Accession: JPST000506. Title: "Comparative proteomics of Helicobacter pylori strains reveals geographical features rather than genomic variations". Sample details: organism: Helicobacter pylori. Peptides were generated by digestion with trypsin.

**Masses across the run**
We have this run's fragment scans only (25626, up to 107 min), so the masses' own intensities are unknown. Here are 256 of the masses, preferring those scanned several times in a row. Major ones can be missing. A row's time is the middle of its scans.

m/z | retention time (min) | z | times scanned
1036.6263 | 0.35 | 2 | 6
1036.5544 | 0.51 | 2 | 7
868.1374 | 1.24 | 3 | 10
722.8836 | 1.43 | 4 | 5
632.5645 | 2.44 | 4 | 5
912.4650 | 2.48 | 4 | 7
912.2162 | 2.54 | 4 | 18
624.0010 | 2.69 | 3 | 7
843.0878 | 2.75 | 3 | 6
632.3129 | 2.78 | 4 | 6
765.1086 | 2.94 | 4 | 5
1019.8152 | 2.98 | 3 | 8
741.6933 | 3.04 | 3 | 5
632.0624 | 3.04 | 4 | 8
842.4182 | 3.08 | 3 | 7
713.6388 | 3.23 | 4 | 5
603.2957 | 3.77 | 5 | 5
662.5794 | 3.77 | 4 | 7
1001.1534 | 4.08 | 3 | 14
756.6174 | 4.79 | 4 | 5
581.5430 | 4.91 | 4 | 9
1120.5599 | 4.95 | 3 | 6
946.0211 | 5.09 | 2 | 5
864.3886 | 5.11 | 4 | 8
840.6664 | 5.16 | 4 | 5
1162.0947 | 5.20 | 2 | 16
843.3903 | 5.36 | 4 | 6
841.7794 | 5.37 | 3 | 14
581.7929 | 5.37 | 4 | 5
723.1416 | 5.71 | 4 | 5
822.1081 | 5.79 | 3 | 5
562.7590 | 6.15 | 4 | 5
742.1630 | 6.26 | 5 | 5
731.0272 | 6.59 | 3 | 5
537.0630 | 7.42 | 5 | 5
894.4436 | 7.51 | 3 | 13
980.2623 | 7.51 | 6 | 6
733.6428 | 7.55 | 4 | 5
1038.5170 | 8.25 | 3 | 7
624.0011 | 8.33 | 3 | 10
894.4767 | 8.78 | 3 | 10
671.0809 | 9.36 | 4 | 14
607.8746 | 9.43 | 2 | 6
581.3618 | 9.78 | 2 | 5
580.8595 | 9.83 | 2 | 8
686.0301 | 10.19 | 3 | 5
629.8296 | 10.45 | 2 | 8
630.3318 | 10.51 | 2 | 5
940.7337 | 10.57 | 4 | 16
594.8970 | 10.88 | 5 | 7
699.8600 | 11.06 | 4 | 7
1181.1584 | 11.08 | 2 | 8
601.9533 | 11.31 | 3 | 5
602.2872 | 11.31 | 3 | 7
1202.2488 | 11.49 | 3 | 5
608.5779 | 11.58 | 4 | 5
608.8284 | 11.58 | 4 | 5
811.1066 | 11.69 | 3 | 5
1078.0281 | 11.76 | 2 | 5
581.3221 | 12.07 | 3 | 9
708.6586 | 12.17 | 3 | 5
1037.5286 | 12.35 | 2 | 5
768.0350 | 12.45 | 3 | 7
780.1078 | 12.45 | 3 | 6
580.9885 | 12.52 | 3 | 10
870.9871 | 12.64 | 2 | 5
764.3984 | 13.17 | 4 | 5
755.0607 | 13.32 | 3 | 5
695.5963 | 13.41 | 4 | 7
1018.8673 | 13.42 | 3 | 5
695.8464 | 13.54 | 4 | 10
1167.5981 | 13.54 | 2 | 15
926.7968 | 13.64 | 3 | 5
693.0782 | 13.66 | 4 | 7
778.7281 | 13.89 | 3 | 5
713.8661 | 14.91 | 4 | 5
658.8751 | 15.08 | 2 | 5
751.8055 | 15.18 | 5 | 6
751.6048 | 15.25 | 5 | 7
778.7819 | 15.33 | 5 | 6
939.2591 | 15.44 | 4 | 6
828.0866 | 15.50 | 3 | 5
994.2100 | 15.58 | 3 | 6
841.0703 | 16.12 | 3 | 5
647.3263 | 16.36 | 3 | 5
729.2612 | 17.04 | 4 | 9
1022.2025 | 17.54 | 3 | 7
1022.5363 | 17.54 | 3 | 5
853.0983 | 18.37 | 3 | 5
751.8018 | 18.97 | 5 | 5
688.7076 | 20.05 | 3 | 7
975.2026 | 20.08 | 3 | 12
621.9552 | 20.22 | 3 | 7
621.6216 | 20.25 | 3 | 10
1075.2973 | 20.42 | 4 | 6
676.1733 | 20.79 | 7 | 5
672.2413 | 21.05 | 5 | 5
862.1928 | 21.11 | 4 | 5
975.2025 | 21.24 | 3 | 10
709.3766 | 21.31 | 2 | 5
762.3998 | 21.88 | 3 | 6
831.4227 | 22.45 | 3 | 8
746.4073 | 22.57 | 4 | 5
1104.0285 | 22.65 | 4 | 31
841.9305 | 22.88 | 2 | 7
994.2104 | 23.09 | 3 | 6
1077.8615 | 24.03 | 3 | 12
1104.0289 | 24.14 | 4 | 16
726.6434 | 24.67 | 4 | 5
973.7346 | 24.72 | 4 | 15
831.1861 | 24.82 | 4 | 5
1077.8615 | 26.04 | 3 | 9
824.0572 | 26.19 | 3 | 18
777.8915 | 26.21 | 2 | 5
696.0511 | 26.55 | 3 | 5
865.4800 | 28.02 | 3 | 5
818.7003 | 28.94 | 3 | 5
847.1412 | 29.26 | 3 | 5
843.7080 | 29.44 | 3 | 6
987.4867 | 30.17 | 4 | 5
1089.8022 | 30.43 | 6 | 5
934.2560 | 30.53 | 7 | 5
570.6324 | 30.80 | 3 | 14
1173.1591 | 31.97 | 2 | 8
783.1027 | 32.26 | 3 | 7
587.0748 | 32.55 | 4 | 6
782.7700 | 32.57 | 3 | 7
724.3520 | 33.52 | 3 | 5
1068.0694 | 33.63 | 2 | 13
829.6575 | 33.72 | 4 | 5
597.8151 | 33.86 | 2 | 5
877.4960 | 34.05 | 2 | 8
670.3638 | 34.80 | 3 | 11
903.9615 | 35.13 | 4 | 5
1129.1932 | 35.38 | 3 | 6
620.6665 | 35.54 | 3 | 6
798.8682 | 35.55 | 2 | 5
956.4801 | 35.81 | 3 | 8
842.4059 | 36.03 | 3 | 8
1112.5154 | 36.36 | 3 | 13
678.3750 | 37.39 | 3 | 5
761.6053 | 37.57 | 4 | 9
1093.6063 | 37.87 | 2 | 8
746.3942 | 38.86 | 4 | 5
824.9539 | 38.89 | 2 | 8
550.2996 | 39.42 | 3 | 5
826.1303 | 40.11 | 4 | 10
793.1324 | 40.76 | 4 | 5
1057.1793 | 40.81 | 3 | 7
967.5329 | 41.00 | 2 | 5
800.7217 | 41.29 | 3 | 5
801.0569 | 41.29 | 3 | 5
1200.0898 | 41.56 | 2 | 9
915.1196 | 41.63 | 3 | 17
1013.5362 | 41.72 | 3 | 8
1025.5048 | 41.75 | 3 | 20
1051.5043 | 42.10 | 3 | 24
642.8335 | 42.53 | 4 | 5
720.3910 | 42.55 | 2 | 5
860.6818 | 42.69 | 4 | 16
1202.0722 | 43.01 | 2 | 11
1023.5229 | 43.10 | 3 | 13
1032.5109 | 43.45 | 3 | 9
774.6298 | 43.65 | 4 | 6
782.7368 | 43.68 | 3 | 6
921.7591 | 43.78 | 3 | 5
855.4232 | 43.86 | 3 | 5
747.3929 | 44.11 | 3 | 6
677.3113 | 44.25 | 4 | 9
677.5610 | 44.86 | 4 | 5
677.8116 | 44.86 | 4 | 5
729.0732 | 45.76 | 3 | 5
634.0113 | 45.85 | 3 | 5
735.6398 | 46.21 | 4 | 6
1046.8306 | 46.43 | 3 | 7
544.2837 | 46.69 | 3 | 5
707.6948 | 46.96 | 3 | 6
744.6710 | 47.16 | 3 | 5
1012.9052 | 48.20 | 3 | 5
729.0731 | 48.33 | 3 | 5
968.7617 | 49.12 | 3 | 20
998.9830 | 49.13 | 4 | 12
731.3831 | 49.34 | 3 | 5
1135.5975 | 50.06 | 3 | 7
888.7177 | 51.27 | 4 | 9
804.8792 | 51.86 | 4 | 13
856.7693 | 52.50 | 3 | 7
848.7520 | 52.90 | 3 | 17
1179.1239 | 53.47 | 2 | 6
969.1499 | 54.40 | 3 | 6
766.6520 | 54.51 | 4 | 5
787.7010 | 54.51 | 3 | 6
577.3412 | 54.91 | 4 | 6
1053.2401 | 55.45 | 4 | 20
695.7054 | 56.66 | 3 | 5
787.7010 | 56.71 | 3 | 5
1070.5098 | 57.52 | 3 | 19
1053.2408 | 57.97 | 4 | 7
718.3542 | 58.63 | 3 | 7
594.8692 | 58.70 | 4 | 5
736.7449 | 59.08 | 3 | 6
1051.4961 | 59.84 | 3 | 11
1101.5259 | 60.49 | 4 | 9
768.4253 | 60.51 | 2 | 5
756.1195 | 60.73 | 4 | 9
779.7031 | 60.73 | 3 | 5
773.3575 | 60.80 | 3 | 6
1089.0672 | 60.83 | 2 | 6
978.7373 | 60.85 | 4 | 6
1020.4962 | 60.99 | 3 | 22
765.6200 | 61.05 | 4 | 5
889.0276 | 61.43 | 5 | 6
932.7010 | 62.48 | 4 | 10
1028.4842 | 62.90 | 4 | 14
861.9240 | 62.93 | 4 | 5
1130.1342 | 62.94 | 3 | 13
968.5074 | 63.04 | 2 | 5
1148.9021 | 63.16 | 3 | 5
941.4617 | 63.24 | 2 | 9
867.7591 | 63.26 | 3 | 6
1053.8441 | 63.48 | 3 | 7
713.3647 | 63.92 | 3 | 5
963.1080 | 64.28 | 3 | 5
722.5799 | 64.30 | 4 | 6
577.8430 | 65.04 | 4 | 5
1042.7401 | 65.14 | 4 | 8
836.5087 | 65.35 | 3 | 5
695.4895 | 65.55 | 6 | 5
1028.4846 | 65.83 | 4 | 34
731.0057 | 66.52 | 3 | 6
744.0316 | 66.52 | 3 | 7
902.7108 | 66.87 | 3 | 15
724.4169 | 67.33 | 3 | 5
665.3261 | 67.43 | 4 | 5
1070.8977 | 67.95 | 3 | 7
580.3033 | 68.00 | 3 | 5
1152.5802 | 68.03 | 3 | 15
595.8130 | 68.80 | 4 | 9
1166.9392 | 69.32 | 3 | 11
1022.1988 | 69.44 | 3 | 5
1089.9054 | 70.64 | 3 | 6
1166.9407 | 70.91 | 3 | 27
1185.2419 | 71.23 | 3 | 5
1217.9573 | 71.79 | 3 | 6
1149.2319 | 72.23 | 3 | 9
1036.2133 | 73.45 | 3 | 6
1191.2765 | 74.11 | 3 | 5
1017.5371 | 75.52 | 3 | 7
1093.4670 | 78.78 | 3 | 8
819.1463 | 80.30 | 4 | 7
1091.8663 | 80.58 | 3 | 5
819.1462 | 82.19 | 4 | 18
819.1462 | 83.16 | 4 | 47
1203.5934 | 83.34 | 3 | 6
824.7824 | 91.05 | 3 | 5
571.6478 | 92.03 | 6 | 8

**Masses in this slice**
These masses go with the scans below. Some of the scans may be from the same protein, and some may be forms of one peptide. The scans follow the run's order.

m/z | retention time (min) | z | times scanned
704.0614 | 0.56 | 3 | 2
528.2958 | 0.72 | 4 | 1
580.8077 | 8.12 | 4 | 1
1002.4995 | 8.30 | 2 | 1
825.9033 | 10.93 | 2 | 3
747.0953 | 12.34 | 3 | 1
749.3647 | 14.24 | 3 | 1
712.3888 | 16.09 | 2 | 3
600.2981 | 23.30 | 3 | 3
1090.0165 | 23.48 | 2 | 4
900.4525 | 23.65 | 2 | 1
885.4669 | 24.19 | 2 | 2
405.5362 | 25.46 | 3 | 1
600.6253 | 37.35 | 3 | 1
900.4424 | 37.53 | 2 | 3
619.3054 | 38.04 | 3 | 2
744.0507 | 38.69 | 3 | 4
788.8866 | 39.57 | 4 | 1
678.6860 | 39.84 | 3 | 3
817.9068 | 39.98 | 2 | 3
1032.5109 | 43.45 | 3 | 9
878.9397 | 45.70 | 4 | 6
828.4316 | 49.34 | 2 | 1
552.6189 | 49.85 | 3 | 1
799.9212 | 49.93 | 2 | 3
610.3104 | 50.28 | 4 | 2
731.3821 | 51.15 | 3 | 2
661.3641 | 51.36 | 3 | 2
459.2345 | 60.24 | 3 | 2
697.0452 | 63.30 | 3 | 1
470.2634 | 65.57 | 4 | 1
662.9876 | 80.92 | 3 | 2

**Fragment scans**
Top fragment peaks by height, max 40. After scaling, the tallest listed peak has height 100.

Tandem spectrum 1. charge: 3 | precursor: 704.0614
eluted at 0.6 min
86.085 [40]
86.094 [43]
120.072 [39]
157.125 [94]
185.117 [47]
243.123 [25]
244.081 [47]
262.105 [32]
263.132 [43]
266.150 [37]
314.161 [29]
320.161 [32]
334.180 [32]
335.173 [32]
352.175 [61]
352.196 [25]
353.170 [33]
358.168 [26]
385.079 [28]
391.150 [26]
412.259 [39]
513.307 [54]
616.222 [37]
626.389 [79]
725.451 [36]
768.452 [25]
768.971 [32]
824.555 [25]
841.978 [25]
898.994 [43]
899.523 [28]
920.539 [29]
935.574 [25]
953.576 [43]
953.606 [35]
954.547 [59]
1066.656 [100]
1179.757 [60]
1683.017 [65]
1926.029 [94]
First choice: ALENFNELLIEVVLTHKK
Conf.: 0.90
Runners-up: -
From: Formyltetrahydrofolate deformylase (EC518_13075, A0A438WAM0)
Peak identities: 412.26: y3+, 513.31: y4+, 626.39: y5+, 725.45: y6+, 953.58: y8+, 1066.66: y9+, 1179.76: y10+, 768.45: y13++, 1683.02: y14+, 841.98: y14++, 898.99: y15++, 1926.03: y16+, 935.57: y8-H2O+, 954.55: y16-H2O++, 352.20: LTH internal, 86.09: imm L/I

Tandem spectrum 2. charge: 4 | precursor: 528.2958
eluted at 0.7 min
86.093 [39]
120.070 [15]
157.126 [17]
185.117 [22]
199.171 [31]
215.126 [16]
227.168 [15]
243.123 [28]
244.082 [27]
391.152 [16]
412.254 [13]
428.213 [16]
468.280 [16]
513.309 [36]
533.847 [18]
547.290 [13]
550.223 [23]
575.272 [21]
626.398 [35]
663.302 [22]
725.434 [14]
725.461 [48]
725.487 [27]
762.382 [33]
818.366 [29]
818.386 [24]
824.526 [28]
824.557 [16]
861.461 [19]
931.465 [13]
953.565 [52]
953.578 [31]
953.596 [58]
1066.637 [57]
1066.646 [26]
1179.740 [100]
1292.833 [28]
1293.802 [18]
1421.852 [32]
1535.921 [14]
The same neutral mass as scan 1, at another charge and at about the same time. Recurring here: that scan's y4+, y5+, y6+, y8+, y9+ and y10+.
First choice: ALENFNELLIEVVLTHKK
Conf.: 0.99
Runners-up: -
From: Formyltetrahydrofolate deformylase (EC518_13075, A0A438WAM0)
Peak identities: 513.31: y4+, 626.40: y5+, 725.46: y6+, 824.53: y7+, 953.58: y8+, 1066.65: y9+, 1179.74: y10+, 1292.83: y11+, 1421.85: y12+, 1535.92: y13+, 428.21: b4+, 575.27: b5+, 818.37: b7+, 931.47: b8+, 468.28: y8-H2O++

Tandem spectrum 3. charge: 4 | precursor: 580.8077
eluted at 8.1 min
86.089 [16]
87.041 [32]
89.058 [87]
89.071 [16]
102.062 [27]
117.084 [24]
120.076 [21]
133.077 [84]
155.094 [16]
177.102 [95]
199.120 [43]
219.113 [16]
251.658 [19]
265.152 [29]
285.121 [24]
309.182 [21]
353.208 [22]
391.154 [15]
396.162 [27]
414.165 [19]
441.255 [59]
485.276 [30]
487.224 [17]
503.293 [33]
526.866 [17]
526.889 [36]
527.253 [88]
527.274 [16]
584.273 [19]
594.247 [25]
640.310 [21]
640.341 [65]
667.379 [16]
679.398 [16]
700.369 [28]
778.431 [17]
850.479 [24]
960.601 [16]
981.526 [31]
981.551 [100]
First choice: HFEIIPLFENVPAFYDLKK
Conf.: 0.30
Runners-up: HFEIIPIFENVPAFYDLKK (prob. 0.30); something unlisted (prob. 0.40)
From: Glycosyltransferase family 9 protein (HGK51_02315, A0ABD7CC11), if the peptide is right
Peak identities, assuming the first: 981.55: y8+, 527.25: b4+, 640.34: b5+, 850.48: b7+, 396.16: b3-H2O+, 700.37: PLFENV internal

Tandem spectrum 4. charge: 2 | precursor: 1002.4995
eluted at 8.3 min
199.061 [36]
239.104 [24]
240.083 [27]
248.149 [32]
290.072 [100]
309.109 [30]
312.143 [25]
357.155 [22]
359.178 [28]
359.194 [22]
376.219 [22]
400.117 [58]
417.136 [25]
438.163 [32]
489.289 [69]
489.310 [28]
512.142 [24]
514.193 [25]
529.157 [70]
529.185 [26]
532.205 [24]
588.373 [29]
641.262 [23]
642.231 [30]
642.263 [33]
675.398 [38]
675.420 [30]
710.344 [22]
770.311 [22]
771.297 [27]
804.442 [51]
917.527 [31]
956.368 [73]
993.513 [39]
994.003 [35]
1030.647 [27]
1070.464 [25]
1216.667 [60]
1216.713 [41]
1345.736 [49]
First choice: QQC[Carbamidomethyl]ELEADLIESVLQTK
Conf.: 0.99
Runners-up: -
From: a variant or close relative of Phosphate acetyltransferase (pta, A0AAE7PEX6)
Peak identities: 376.22: y3+, 489.31: y4+, 588.37: y5+, 675.40: y6+, 804.44: y7+, 917.53: y8+, 1216.67: y11+, 1345.74: y12+, 359.19: y3-NH3+, 641.26: b5-H2O+, 642.26: b5-NH3+, 770.31: b6-H2O+, 771.30: b6-NH3+, 956.37: b8-H2O+, 1070.46: b9-NH3+, 993.51: precursor-H2O++, 994.00: precursor-NH3++, 532.21: C[Carbamidomethyl]ELE internal

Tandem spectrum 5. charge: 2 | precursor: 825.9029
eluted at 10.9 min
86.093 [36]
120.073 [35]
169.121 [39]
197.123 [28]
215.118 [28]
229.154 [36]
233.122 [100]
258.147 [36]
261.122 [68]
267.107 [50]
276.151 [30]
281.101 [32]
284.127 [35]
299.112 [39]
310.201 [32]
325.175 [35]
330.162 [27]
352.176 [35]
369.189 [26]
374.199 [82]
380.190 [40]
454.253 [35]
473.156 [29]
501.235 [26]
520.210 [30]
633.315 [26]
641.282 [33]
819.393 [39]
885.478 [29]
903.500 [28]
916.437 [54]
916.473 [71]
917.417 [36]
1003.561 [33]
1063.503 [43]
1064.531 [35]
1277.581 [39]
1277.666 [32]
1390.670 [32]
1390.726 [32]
First choice: M[Oxidation]LIDVFPWIEDEK
Conf.: 0.99
Runners-up: -
From: Chemotaxis protein CheV1 (cheV1, O24864)
Peak identities: 276.15: y2+, 520.21: y4+, 633.32: y5+, 819.39: y6+, 916.44: y7+, 1063.50: y8+, 1277.58: y10+, 1390.67: y11+, 261.12: b2+, 258.15: y2-H2O+, 641.28: PWIED internal, 86.09: imm L/I

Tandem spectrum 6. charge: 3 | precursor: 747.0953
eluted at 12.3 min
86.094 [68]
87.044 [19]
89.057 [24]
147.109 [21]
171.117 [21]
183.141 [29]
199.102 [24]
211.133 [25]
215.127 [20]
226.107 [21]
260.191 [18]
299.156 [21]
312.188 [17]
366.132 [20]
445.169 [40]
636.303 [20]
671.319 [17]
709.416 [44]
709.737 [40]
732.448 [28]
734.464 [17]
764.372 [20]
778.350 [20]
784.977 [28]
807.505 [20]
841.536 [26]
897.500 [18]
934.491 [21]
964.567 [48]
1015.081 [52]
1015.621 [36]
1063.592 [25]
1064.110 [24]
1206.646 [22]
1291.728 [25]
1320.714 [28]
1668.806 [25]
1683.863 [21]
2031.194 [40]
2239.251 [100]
First choice: LPTMDIGGPRAPLISLYIALK
Conf.: 0.90
Runners-up: -
From: a variant or close relative of ABC transporter substrate-binding protein (HG562_07875, A0AAE7TS00)
Peak identities: 807.51: y7+, 784.98: y15++, 841.54: y16++, 964.57: y18++, 1015.08: y19++, 1063.59: y20++, 312.19: b3+, 1206.65: b12+, 86.09: imm L/I

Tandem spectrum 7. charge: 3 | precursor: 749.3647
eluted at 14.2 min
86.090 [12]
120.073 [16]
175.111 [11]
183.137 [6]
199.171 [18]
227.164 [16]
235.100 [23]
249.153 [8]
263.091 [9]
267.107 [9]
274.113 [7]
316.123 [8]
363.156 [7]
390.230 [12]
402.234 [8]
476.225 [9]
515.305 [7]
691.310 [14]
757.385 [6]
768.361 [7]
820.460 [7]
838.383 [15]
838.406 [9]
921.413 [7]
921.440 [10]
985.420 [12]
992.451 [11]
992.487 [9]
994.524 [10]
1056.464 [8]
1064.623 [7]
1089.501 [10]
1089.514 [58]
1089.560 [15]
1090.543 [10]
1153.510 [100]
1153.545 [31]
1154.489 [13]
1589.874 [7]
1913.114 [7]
First choice: IIYLGSFAEVPAM[Oxidation]FNTWDR
Conf.: 0.90
Runners-up: -
From: ABC transporter substrate-binding protein (HG562_07875, A0AAE7TS00)
Peak identities: 476.23: y3+, 691.31: y5+, 838.38: y6+, 985.42: y7+, 1056.46: y8+, 1153.51: y9+, 994.52: b9+, 992.45: y8-CH4SO+, 1089.51: y9-CH4SO+

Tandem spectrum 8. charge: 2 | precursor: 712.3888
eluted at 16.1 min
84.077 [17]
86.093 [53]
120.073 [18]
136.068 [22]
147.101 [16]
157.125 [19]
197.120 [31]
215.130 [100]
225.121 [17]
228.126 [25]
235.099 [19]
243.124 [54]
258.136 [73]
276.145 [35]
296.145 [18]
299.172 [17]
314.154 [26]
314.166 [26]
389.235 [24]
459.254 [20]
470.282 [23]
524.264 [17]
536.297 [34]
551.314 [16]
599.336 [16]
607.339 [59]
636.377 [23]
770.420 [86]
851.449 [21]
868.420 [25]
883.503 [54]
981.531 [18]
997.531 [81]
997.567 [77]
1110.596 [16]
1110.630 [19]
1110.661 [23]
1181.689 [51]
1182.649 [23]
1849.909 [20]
First choice: ELALNLYAFLEK
Conf.: 0.99
Runners-up: -
From: Flagellar protein (CV728_00975, A0A518YDR4)
Peak identities: 389.24: y3+, 607.34: y5+, 770.42: y6+, 883.50: y7+, 997.53: y8+, 1110.63: y9+, 314.17: b3+, 225.12: b2-H2O+, 524.26: b5-NH3+, 636.38: b6-H2O+, 299.17: ALN internal

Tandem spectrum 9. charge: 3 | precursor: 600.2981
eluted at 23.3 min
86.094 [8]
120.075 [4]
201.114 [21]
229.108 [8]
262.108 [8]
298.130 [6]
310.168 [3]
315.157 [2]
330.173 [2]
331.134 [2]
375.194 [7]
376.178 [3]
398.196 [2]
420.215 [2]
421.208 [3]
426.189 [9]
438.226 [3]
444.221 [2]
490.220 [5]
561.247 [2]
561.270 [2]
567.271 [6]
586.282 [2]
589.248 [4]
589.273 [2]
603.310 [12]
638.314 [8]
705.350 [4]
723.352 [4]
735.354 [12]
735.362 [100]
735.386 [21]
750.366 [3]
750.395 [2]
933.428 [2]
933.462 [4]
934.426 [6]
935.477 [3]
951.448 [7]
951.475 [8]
First choice: DIFNLFNSIPAEQYK
Conf.: 0.99
Runners-up: -
From: Membrane protein (AA973_03045, A0A1A9HAK4)
Peak identities: 310.17: y2+, 438.23: y3+, 567.27: y4+, 638.31: y5+, 735.36: y6+, 935.48: y8+, 376.18: b3+, 490.22: b4+, 603.31: b5+, 750.37: b6+, 951.45: b8+, 421.21: y3-NH3+, 586.28: b5-NH3+, 933.43: b8-H2O+, 934.43: b8-NH3+, 86.09: imm L/I

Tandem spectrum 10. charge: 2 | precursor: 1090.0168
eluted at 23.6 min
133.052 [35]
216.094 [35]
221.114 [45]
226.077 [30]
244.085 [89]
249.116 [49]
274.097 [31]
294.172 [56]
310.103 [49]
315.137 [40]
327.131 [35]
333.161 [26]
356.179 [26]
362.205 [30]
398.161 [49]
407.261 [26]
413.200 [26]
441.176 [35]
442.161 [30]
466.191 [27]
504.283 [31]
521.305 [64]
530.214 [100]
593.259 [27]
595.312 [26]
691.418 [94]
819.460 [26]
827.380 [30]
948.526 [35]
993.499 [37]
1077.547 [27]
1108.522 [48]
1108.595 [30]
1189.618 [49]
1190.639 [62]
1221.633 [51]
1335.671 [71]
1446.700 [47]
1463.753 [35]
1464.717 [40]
First choice: DQTNAWQNLC[Carbamidomethyl]EQGLNLFK
Conf.: 0.99
Runners-up: -
From: Flagellar protein (CV728_00975, A0A518YDR4)
Peak identities: 407.26: y3+, 521.31: y4+, 691.42: y6+, 819.46: y7+, 948.53: y8+, 1221.63: y10+, 1335.67: y11+, 1463.75: y12+, 530.21: b5+, 504.28: y4-NH3+, 1446.70: y12-NH3+, 327.13: b3-H2O+, 441.18: b4-H2O+, 442.16: b4-NH3+, 216.09: a2+

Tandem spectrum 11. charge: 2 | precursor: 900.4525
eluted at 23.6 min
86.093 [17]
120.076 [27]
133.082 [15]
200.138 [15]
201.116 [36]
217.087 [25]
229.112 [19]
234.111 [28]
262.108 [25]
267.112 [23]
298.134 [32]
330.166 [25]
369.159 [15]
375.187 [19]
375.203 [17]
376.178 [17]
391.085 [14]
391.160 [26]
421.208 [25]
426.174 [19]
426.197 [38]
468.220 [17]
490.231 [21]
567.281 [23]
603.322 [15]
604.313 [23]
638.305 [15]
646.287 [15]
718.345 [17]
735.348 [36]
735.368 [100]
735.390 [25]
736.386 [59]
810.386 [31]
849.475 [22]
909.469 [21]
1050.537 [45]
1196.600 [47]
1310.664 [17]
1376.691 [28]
First choice: DIFNLFNSIPAEQYK via the M+1 peak
Conf.: 0.85
Runners-up: something unlisted (prob. 0.15)
From: Membrane protein (AA973_03045, A0A1A9HAK4)
Peak identities: 567.28: y4+, 735.37: y6+, 1196.60: y10+, 490.23: b4+, 603.32: b5+, 421.21: y3-NH3+, 718.35: y6-NH3+, 375.20: IFN internal, 426.20: PAEQ internal

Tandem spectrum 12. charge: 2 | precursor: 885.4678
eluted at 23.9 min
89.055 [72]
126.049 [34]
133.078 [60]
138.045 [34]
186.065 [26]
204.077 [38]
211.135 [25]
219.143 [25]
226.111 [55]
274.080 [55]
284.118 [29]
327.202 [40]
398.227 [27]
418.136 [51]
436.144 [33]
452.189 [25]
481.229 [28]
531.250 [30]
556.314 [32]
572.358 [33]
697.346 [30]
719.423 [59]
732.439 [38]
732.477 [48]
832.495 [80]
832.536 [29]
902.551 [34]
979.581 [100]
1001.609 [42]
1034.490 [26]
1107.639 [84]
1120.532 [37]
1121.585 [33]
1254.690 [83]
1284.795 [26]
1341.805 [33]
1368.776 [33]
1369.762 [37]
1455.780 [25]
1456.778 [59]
First choice: VNTSNFQFLFNLGLR
Conf.: 0.99
Runners-up: -
From: Membrane protein (AA973_03045, A0A1A9HAK4)
Peak identities: 572.36: y5+, 719.42: y6+, 832.50: y7+, 979.58: y8+, 1107.64: y9+, 1254.69: y10+, 1455.78: y12+, 1034.49: b9-NH3+

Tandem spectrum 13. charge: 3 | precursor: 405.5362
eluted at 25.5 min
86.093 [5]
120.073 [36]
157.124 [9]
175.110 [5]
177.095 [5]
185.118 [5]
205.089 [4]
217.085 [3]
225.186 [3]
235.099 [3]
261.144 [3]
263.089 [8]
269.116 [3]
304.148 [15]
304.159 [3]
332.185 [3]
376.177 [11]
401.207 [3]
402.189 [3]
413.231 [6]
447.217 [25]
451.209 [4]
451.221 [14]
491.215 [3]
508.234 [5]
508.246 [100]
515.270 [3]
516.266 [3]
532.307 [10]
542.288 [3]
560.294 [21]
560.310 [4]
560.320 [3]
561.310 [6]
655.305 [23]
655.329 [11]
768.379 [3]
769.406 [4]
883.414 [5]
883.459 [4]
First choice: ALFDLFGFER
Conf.: 0.99
Runners-up: -
From: a variant or close relative of Threonine synthase (thrC, O24924)
Peak identities: 304.16: y2+, 451.22: y3+, 508.25: y4+, 655.33: y5+, 883.41: y7+, 447.22: b4+, 560.31: b5+, 491.22: y4-NH3+, 542.29: b5-H2O+, 532.31: a5+, 86.09: imm L/I

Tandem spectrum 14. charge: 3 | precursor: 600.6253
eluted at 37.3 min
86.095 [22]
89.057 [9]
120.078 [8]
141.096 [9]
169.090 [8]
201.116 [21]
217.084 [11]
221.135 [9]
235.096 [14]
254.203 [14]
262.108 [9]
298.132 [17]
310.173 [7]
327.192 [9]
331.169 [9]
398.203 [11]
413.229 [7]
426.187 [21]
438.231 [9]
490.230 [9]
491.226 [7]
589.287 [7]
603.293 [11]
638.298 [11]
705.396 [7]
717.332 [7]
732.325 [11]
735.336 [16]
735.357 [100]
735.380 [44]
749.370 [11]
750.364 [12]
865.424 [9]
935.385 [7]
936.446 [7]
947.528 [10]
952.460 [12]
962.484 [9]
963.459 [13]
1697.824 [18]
First choice: DIFNLFN[Deamidated]SIPAEQYK
Conf.: 0.50
Runners-up: DIFNLFNSIPAEQYK via the M+1 peak (prob. 0.10); something unlisted (prob. 0.40)
From: Membrane protein (AA973_03045, A0A1A9HAK4), if the peptide is right
Peak identities, assuming the first: 310.17: y2+, 438.23: y3+, 735.36: y6+, 490.23: b4+, 865.42: b7+, 952.46: b8+, 86.10: imm L/I

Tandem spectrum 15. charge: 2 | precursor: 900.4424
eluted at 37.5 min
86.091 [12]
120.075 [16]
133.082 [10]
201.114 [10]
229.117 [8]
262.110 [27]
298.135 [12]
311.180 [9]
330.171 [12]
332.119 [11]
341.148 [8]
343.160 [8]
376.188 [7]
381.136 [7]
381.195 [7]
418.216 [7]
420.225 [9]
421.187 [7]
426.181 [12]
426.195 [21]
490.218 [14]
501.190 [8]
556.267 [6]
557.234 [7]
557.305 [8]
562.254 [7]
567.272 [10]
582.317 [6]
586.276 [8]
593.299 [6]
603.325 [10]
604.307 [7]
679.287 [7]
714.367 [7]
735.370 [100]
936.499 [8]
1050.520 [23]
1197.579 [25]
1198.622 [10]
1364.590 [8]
Against scan 9, this peptide measures about 1.00 Da heavier. The peaks in common include scan 9's b3+, y4+ and y6+.
First choice: DIFNLFN[Deamidated]SIPAEQYK
Conf.: 0.85
Runners-up: something unlisted (prob. 0.15)
From: Membrane protein (AA973_03045, A0A1A9HAK4)
Peak identities: 567.27: y4+, 735.37: y6+, 1050.52: y9+, 1197.58: y10+, 229.12: b2+, 376.19: b3+, 603.33: b5+, 420.23: y3-H2O+, 586.28: b5-NH3+

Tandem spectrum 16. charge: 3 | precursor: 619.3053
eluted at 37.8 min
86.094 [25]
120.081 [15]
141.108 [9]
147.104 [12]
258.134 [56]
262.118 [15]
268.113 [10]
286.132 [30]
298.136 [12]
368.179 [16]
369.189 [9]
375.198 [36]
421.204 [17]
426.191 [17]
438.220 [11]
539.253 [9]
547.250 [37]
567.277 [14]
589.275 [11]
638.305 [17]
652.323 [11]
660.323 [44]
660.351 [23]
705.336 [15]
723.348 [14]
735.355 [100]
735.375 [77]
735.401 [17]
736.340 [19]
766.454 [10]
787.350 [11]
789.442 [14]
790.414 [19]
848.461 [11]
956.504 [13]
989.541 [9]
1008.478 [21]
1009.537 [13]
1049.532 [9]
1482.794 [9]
Against scan 9, the neutral mass is about 57.02 Da heavier. The peaks in common include scan 9's y4+, y5+ and y6+. Moved by the same mass: scan 9's b4+ to 547.25, b5+ to 660.32, b8+ to 1008.48.
First choice: [Carbamidomethyl]-DIFNLFNSIPAEQYK
Conf.: 0.75
Runners-up: something unlisted (prob. 0.25)
From: Membrane protein (AA973_03045, A0A1A9HAK4), if the peptide is right
Peak identities: 567.28: y4+, 638.31: y5+, 735.38: y6+, 848.46: y7+, 1049.53: y9+, 547.25: b4+, 660.32: b5+, 1008.48: b8+, 421.20: y3-NH3+, 86.09: imm L/I, 120.08: imm F

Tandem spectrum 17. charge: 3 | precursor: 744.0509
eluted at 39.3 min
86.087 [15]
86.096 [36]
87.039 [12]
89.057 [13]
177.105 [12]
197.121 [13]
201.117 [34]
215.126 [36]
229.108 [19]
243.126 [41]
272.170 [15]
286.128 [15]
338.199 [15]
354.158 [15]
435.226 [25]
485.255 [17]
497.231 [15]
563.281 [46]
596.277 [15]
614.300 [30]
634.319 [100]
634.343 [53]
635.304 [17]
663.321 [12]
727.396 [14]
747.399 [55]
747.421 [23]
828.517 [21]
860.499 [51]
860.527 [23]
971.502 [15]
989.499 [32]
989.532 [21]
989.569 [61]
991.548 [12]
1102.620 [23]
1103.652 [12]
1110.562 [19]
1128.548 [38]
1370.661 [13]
First choice: ELLEEIGTNEIEILAQYPR
Conf.: 0.99
Runners-up: -
From: RNA pyrophosphohydrolase (nudA, A0A1V3A6I6)
Peak identities: 272.17: y2+, 435.23: y3+, 563.28: y4+, 634.32: y5+, 747.42: y6+, 860.50: y7+, 989.53: y8+, 1102.62: y9+, 485.26: b4+, 614.30: b5+, 727.40: b6+, 1128.55: b10+, 1370.66: b12+, 338.20: b3-H2O+, 86.10: imm L/I

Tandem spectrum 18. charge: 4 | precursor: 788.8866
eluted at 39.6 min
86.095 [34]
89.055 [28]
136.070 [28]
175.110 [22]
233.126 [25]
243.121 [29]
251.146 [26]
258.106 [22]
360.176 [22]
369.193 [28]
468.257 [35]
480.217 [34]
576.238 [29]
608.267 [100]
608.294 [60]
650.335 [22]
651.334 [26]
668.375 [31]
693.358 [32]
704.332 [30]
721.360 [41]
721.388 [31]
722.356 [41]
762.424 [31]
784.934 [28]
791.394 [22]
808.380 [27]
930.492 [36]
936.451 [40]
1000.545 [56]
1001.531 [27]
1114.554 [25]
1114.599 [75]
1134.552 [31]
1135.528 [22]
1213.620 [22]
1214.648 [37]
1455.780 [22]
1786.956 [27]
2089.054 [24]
First choice: HIDNQISQESVDSMIEIVNANFSLVH[Carbamidomethyl]R
Conf.: 0.75
Runners-up: something unlisted (prob. 0.25)
From: M3 family oligoendopeptidase (F7218_01730, A0A7K1NZH6), if the peptide is right
Peak identities: 369.19: y2+, 468.26: y3+, 668.38: y5+, 1000.55: y8+, 1114.55: y9+, 1213.62: y10+, 1455.78: y12+, 784.93: y13++, 1786.96: y15+, 251.15: b2+, 480.22: b4+, 608.27: b5+, 721.36: b6+, 808.38: b7+, 936.45: b8+, 704.33: b6-NH3+, 693.36: a6+, 258.11: QE internal, 86.10: imm L/I

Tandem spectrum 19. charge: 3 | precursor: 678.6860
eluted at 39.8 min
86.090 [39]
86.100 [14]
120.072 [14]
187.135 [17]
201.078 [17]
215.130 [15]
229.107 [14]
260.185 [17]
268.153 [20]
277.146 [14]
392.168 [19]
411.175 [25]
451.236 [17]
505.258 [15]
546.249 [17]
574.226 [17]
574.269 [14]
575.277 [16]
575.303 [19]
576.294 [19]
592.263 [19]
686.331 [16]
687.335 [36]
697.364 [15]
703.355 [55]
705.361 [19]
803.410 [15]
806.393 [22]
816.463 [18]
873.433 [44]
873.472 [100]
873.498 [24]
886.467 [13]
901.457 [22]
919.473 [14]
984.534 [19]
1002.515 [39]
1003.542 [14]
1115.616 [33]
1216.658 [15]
First choice: EAIDYLLTLEGLQDEALK
Conf.: 0.90
Runners-up: -
From: 3-deoxy-D-manno-octulosonate 8-phosphate phosphatase KdsC (BB406_00755, A0AAE5P0S6)
Peak identities: 575.30: y5+, 703.36: y6+, 873.47: y8+, 1002.52: y9+, 1115.62: y10+, 1216.66: y11+, 592.26: b5+, 919.47: b8+, 686.33: y6-NH3+, 687.34: b6-H2O+, 901.46: b8-H2O+

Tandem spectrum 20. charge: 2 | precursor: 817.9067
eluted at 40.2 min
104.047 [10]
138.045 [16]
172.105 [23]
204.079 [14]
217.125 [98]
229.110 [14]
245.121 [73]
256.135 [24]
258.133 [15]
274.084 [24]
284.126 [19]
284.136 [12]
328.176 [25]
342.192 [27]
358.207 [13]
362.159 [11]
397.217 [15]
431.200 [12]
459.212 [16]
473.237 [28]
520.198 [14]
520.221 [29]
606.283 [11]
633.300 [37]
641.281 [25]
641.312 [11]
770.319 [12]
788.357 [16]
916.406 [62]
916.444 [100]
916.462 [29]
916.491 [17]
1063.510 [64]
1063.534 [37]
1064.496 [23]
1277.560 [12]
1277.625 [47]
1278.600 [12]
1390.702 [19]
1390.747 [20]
Relative to scan 5, this peptide measures about 15.99 Da lighter. The peaks in common include scan 5's y4+, y5+, y7+ and y8+.
First choice: MLIDVFPWIEDEK
Conf.: 0.99
Runners-up: -
From: Chemotaxis protein CheV1 (cheV1, O24864)
Peak identities: 520.22: y4+, 633.30: y5+, 916.44: y7+, 1063.51: y8+, 1277.63: y10+, 1390.70: y11+, 473.24: b4+

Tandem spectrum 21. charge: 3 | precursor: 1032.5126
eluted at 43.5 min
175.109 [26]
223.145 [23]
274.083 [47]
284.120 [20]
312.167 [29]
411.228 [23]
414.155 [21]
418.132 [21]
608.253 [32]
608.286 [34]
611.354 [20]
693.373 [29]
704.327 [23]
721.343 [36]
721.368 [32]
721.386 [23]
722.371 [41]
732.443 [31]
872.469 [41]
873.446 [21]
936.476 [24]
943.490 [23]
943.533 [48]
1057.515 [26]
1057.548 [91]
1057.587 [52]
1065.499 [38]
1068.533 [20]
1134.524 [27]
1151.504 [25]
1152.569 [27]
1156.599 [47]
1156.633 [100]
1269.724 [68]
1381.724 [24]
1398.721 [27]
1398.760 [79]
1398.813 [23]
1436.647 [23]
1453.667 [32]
First choice: HIDNQISQESVDSMIEIVNANFSLVHR
Conf.: 0.90
Runners-up: -
From: M3 family oligoendopeptidase (F7218_01730, A0A7K1NZH6)
Peak identities: 611.35: y5+, 872.47: y7+, 943.53: y8+, 1057.55: y9+, 1156.63: y10+, 1269.72: y11+, 1398.76: y12+, 608.29: b5+, 721.37: b6+, 936.48: b8+, 1065.50: b9+, 1453.67: b13+, 1381.72: y12-NH3+, 704.33: b6-NH3+, 1134.52: b10-H2O+, 1436.65: b13-NH3+, 693.37: a6+

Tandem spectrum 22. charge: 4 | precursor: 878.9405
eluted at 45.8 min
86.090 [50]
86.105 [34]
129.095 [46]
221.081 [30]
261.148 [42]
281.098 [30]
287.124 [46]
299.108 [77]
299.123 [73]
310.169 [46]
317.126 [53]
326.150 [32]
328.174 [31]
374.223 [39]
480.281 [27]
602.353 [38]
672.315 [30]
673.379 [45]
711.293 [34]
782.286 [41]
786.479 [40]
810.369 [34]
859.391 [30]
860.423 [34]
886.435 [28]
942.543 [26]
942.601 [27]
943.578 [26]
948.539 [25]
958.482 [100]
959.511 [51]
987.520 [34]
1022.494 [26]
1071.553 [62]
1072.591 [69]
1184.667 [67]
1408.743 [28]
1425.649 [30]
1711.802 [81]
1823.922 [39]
First choice: KQGVLNMDTPLTTAETASVFSEMLFFEHLKK
Conf.: 0.60
Runners-up: something unlisted (prob. 0.40)
From: M3 family oligoendopeptidase (F7218_01730, A0A7K1NZH6), if the peptide is right
Peak identities: 948.54: y7+, 1408.74: y11+, 958.48: y25+++, 886.44: b8+

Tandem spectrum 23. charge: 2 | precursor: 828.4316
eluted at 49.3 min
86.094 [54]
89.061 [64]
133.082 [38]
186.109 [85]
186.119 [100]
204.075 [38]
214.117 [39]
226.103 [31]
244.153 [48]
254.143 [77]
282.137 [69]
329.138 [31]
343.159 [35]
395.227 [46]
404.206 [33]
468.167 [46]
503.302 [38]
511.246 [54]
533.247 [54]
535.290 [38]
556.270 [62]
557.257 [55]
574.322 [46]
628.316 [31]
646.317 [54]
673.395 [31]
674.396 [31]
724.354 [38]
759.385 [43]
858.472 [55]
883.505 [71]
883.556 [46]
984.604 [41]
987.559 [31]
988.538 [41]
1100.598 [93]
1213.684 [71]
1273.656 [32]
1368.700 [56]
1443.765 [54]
First choice: [Carbamidomethyl]-GVDNLLEVLLEC[Carbamidomethyl]PK
Conf.: 0.35
Runners-up: something unlisted (prob. 0.65)
From: a variant or close relative of 4-hydroxy-tetrahydrodipicolinate reductase (dapB, A0ABD7CC77), if the peptide is right
Peak identities: 646.32: y5+, 858.47: y7+, 1100.60: y9+, 1213.68: y10+, 214.12: b2+, 556.27: b5+, 628.32: y5-H2O+, 343.16: DNL internal, 86.09: imm L/I

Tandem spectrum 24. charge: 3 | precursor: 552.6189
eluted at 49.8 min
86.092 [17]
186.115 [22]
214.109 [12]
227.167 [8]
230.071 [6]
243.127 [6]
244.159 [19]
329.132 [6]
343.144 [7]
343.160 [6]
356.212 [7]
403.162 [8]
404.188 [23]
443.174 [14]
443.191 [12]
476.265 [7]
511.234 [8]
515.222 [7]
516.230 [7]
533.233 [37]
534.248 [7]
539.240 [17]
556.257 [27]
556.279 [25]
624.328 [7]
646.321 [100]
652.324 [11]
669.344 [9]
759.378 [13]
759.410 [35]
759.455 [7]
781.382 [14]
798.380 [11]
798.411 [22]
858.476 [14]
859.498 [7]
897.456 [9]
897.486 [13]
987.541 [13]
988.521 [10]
First choice: [Carbamidomethyl]-GVDNLLEVLLEC[Carbamidomethyl]PK
Conf.: 0.70
Runners-up: something unlisted (prob. 0.30)
From: a variant or close relative of 4-hydroxy-tetrahydrodipicolinate reductase (dapB, A0ABD7CC77), if the peptide is right
Peak identities: 533.23: y4+, 646.32: y5+, 759.41: y6+, 858.48: y7+, 443.19: b4+, 556.28: b5+, 669.34: b6+, 798.41: b7+, 897.46: b8+, 515.22: y4-H2O+, 539.24: b5-NH3+, 652.32: b6-NH3+, 781.38: b7-NH3+, 343.16: DNL internal, 403.16: LEC[Carbamidomethyl] internal

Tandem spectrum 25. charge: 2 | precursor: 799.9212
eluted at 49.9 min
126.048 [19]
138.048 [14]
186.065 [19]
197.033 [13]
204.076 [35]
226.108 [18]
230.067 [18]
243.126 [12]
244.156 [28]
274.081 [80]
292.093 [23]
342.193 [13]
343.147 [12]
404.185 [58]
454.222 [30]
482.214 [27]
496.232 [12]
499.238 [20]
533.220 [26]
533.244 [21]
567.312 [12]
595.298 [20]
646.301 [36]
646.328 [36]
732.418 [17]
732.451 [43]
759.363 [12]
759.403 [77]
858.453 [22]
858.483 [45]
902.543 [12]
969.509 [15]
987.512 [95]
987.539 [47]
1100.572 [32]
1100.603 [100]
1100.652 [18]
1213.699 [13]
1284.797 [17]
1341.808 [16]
First choice: GVDNLLEVLLEC[Carbamidomethyl]PK
Conf.: 0.99
Runners-up: -
From: a variant or close relative of 4-hydroxy-tetrahydrodipicolinate reductase (dapB, A0ABD7CC77)
Peak identities: 533.24: y4+, 646.33: y5+, 759.40: y6+, 858.48: y7+, 987.51: y8+, 1100.60: y9+, 1213.70: y10+, 969.51: y8-H2O+

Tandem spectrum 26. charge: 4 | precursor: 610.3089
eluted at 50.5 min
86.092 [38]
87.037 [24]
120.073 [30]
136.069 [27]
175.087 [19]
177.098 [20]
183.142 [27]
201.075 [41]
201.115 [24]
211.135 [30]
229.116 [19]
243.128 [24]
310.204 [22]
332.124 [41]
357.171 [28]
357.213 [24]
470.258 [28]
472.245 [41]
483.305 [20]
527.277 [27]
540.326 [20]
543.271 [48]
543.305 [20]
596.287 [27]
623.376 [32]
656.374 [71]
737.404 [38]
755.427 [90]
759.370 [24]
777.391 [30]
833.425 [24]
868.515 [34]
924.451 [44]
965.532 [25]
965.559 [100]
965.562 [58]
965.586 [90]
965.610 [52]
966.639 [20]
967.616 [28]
First choice: no reliable match

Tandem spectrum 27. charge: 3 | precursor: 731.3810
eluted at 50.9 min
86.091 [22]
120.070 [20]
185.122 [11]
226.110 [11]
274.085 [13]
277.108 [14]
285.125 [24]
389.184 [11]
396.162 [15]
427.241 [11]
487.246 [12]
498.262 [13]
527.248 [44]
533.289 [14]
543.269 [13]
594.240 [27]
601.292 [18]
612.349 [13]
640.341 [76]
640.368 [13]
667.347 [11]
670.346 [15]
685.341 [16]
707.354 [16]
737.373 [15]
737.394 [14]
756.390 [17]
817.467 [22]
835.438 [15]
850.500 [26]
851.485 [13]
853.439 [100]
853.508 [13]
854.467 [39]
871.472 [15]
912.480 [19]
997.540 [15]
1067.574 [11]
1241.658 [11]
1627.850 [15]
First choice: HFEIIPLFENVPAFYDLK
Conf.: 0.45
Runners-up: HFEIIPIFENVPAFYDLK (prob. 0.45)
From: Glycosyltransferase family 9 protein (HGK51_02315, A0ABD7CC11)
Peak identities, assuming the first: 685.34: y5+, 756.39: y6+, 853.44: y7+, 640.34: b5+, 737.39: b6+, 997.54: b8+, 670.35: b11++, 667.35: y5-H2O+, 835.44: y7-H2O+, 396.16: b3-H2O+, 612.35: a5+, 601.29: PLFEN internal

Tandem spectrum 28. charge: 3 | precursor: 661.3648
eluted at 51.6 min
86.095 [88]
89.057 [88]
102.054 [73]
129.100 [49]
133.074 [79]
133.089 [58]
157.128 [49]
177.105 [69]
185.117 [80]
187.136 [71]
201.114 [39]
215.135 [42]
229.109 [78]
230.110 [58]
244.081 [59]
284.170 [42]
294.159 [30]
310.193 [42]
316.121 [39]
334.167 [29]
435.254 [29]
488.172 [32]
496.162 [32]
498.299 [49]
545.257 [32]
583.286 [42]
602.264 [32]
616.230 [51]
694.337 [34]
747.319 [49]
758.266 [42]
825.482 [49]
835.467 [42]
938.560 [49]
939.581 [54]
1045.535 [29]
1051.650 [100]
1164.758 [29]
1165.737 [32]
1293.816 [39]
Against scan 2, this peptide measures about 128.08 Da lighter. Shifted by that mass: that scan's y8+ to 825.48 (y7+ here), y9+ to 938.56 (y8+ here), y10+ to 1051.65 (y9+ here).
First choice: ALENFNELLIEVVLTHK
Conf.: 0.90
Runners-up: -
From: Formyltetrahydrofolate deformylase (EC518_13075, A0A438WAM0)
Peak identities: 284.17: y2+, 498.30: y4+, 825.48: y7+, 938.56: y8+, 1051.65: y9+, 86.10: imm L/I, 102.05: imm E

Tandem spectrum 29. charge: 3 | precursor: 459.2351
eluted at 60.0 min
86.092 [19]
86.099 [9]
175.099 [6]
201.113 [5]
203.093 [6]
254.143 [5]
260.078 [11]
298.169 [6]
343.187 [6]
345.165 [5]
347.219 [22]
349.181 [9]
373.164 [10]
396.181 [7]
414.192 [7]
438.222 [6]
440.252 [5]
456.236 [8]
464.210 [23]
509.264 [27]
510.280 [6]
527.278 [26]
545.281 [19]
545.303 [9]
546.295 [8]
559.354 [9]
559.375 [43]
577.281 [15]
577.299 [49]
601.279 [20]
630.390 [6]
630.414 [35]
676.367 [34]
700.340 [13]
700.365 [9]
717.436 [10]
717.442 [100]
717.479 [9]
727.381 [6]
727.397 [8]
First choice: SGDLIDVVLDMAK
Conf.: 0.90
Runners-up: -
From: Universal stress protein HP_0031 (HP_0031, P64649)
Peak identities: 175.10: y3++, 464.21: y4+, 577.30: y5+, 676.37: y6+, 373.16: b4+, 601.28: b6+, 700.34: b7+, 86.10: imm L/I

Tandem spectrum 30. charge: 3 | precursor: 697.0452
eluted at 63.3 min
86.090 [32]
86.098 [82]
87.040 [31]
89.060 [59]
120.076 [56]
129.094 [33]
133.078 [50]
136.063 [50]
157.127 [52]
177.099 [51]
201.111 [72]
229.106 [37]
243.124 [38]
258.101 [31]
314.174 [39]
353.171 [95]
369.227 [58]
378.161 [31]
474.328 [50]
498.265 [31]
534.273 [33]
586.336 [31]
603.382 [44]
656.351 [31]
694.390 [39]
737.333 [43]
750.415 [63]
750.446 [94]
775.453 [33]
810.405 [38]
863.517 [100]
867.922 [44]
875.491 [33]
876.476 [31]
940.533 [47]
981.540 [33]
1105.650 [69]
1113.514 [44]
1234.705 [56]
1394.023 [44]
First choice: ALELASAAQEELLFETILK
Conf.: 0.90
Runners-up: -
From: Phosphate acetyltransferase (pta, A0AAE7PEX6)
Peak identities: 474.33: y4+, 603.38: y5+, 750.45: y6+, 863.52: y7+, 1105.65: y9+, 1234.71: y10+, 314.17: b3+, 656.35: b7+, 586.34: y5-NH3+, 86.10: imm L/I

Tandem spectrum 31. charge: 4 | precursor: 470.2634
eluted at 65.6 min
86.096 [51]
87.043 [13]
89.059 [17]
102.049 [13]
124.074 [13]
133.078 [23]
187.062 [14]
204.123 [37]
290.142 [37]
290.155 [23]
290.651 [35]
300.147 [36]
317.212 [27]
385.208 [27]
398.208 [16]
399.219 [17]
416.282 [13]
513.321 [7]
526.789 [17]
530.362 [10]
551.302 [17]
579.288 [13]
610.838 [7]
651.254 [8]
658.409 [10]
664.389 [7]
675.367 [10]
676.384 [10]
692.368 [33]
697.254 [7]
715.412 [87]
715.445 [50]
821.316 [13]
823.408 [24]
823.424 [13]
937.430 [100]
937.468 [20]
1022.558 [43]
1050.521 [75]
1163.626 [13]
First choice: RLDH[Carbamidomethyl]LMNLIGELVLGK
Conf.: 0.20
Runners-up: [Carbamidomethyl]-RLDHLMNLIGELVLGK (prob. 0.10); something unlisted (prob. 0.70)
From: Sensor histidine kinase CheAY (cheAY, O25153), if the peptide is right
Peak identities, assuming the first: 416.28: y4+, 658.41: y6+, 715.45: y7+, 579.29: b4+, 290.16: b4++, 823.42: b6+, 937.47: b7+, 1163.63: b9+, 610.84: b10++, 675.37: b5-NH3+, 551.30: a4+, 86.10: imm L/I

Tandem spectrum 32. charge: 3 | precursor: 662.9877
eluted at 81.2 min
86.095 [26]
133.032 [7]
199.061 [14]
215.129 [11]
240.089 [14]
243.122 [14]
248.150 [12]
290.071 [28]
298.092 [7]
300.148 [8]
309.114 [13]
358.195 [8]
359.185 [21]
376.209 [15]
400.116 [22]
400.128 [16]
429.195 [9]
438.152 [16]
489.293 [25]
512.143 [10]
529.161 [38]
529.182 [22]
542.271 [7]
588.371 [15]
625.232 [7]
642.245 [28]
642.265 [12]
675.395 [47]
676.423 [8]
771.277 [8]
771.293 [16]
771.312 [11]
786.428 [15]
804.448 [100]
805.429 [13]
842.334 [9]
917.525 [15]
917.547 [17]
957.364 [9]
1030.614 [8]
Against scan 4, the neutral mass is about 17.04 Da lighter. The peaks in common include scan 4's y5+, y6+, y7+ and y8+.
First choice: [Gln->pyro-Glu]-QQC[Carbamidomethyl]ELEADLIESVLQTK
Conf.: 0.99
Runners-up: -
From: a variant or close relative of Phosphate acetyltransferase (pta, A0AAE7PEX6)
Peak identities: 588.37: y5+, 675.40: y6+, 804.45: y7+, 917.53: y8+, 1030.61: y9+, 400.13: b3+, 529.16: b4+, 642.27: b5+, 771.29: b6+, 842.33: b7+, 957.36: b8+, 786.43: y7-H2O+, 512.14: b4-NH3+, 625.23: b5-NH3+, 429.20: LEAD internal, 86.10: imm L/I

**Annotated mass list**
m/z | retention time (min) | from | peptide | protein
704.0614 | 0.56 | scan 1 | ALENFNELLIEVVLTHKK | Formyltetrahydrofolate deformylase (A0A438WAM0)
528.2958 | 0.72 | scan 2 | ALENFNELLIEVVLTHKK | Formyltetrahydrofolate deformylase (A0A438WAM0)
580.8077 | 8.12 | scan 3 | HFEIIPLFENVPAFYDLKK (only a guess) | Glycosyltransferase family 9 protein (A0ABD7CC11), if the peptide is right
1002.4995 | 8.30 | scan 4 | QQC[Carbamidomethyl]ELEADLIESVLQTK | a variant or close relative of pta
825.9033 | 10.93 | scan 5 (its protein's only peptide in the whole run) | M[Oxidation]LIDVFPWIEDEK | cheV1 (rests on one peptide)
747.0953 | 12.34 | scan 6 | LPTMDIGGPRAPLISLYIALK | a variant or close relative of ABC transporter substrate-binding protein (A0AAE7TS00)
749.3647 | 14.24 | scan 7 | IIYLGSFAEVPAM[Oxidation]FNTWDR | ABC transporter substrate-binding protein (A0AAE7TS00)
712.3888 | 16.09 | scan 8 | ELALNLYAFLEK | Flagellar protein (A0A518YDR4)
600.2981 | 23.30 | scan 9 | DIFNLFNSIPAEQYK | Membrane protein (A0A1A9HAK4)
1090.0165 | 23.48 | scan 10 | DQTNAWQNLC[Carbamidomethyl]EQGLNLFK | Flagellar protein (A0A518YDR4)
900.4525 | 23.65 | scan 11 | DIFNLFNSIPAEQYK via the M+1 peak | Membrane protein (A0A1A9HAK4)
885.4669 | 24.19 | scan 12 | VNTSNFQFLFNLGLR | Membrane protein (A0A1A9HAK4)
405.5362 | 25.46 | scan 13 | ALFDLFGFER | a variant or close relative of thrC
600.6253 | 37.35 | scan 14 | DIFNLFN[Deamidated]SIPAEQYK (only a guess) | Membrane protein (A0A1A9HAK4), if the peptide is right
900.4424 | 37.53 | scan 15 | DIFNLFN[Deamidated]SIPAEQYK | Membrane protein (A0A1A9HAK4)
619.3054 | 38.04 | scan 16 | [Carbamidomethyl]-DIFNLFNSIPAEQYK (uncertain) | Membrane protein (A0A1A9HAK4), if the peptide is right
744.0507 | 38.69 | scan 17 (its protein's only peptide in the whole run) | ELLEEIGTNEIEILAQYPR | nudA (rests on one peptide)
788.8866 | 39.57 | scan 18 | HIDNQISQESVDSMIEIVNANFSLVH[Carbamidomethyl]R (uncertain) | M3 family oligoendopeptidase (A0A7K1NZH6), if the peptide is right
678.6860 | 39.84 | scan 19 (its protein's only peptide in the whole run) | EAIDYLLTLEGLQDEALK | 3-deoxy-D-manno-octulosonate 8-phosphate phosphatase KdsC (A0AAE5P0S6) (rests on one peptide)
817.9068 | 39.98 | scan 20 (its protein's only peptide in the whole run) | MLIDVFPWIEDEK | cheV1 (rests on one peptide)
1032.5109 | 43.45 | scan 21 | HIDNQISQESVDSMIEIVNANFSLVHR | M3 family oligoendopeptidase (A0A7K1NZH6)
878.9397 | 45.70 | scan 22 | KQGVLNMDTPLTTAETASVFSEMLFFEHLKK (uncertain) | M3 family oligoendopeptidase (A0A7K1NZH6), if the peptide is right
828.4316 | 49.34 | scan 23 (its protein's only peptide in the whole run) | [Carbamidomethyl]-GVDNLLEVLLEC[Carbamidomethyl]PK (only a guess) | a variant or close relative of dapB, if the peptide is right (rests on one peptide)
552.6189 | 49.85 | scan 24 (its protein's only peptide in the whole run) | [Carbamidomethyl]-GVDNLLEVLLEC[Carbamidomethyl]PK (uncertain) | a variant or close relative of dapB, if the peptide is right (rests on one peptide)
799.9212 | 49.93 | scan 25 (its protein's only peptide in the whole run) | GVDNLLEVLLEC[Carbamidomethyl]PK | a variant or close relative of dapB (rests on one peptide)
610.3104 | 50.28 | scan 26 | unassigned | -
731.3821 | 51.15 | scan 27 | HFEIIPLFENVPAFYDLK (I or L uncertain) | Glycosyltransferase family 9 protein (A0ABD7CC11)
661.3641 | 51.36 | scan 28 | ALENFNELLIEVVLTHK | Formyltetrahydrofolate deformylase (A0A438WAM0)
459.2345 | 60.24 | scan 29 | SGDLIDVVLDMAK | HP_0031
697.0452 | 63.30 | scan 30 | ALELASAAQEELLFETILK | pta
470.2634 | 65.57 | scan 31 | RLDH[Carbamidomethyl]LMNLIGELVLGK (only a guess) | cheAY, if the peptide is right
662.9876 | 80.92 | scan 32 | [Gln->pyro-Glu]-QQC[Carbamidomethyl]ELEADLIESVLQTK | a variant or close relative of pta

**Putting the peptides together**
- Scans 1, 2 and 28: 2 peptides of Formyltetrahydrofolate deformylase (EC518_13075, A0A438WAM0). These scans cover residues 77-94 of its 116 residues.
- Scans 4, 30 and 32: 2 peptides of Phosphate acetyltransferase (pta, A0AAE7PEX6) or of its close relatives.
- Scans 6 and 7: 2 peptides of ABC transporter substrate-binding protein (HG562_07875, A0AAE7TS00) or of its close relatives.
- Scans 8 and 10: 2 peptides of Flagellar protein (CV728_00975, A0A518YDR4). These scans cover residues 653-664 and 780-797 of its 801 residues.
- Scans 9, 11, 12 and 15: 2 peptides of Membrane protein (AA973_03045, A0A1A9HAK4). These scans cover residues 315-329 and 578-592 of its 648 residues. Scans 14 and 16 may belong here too.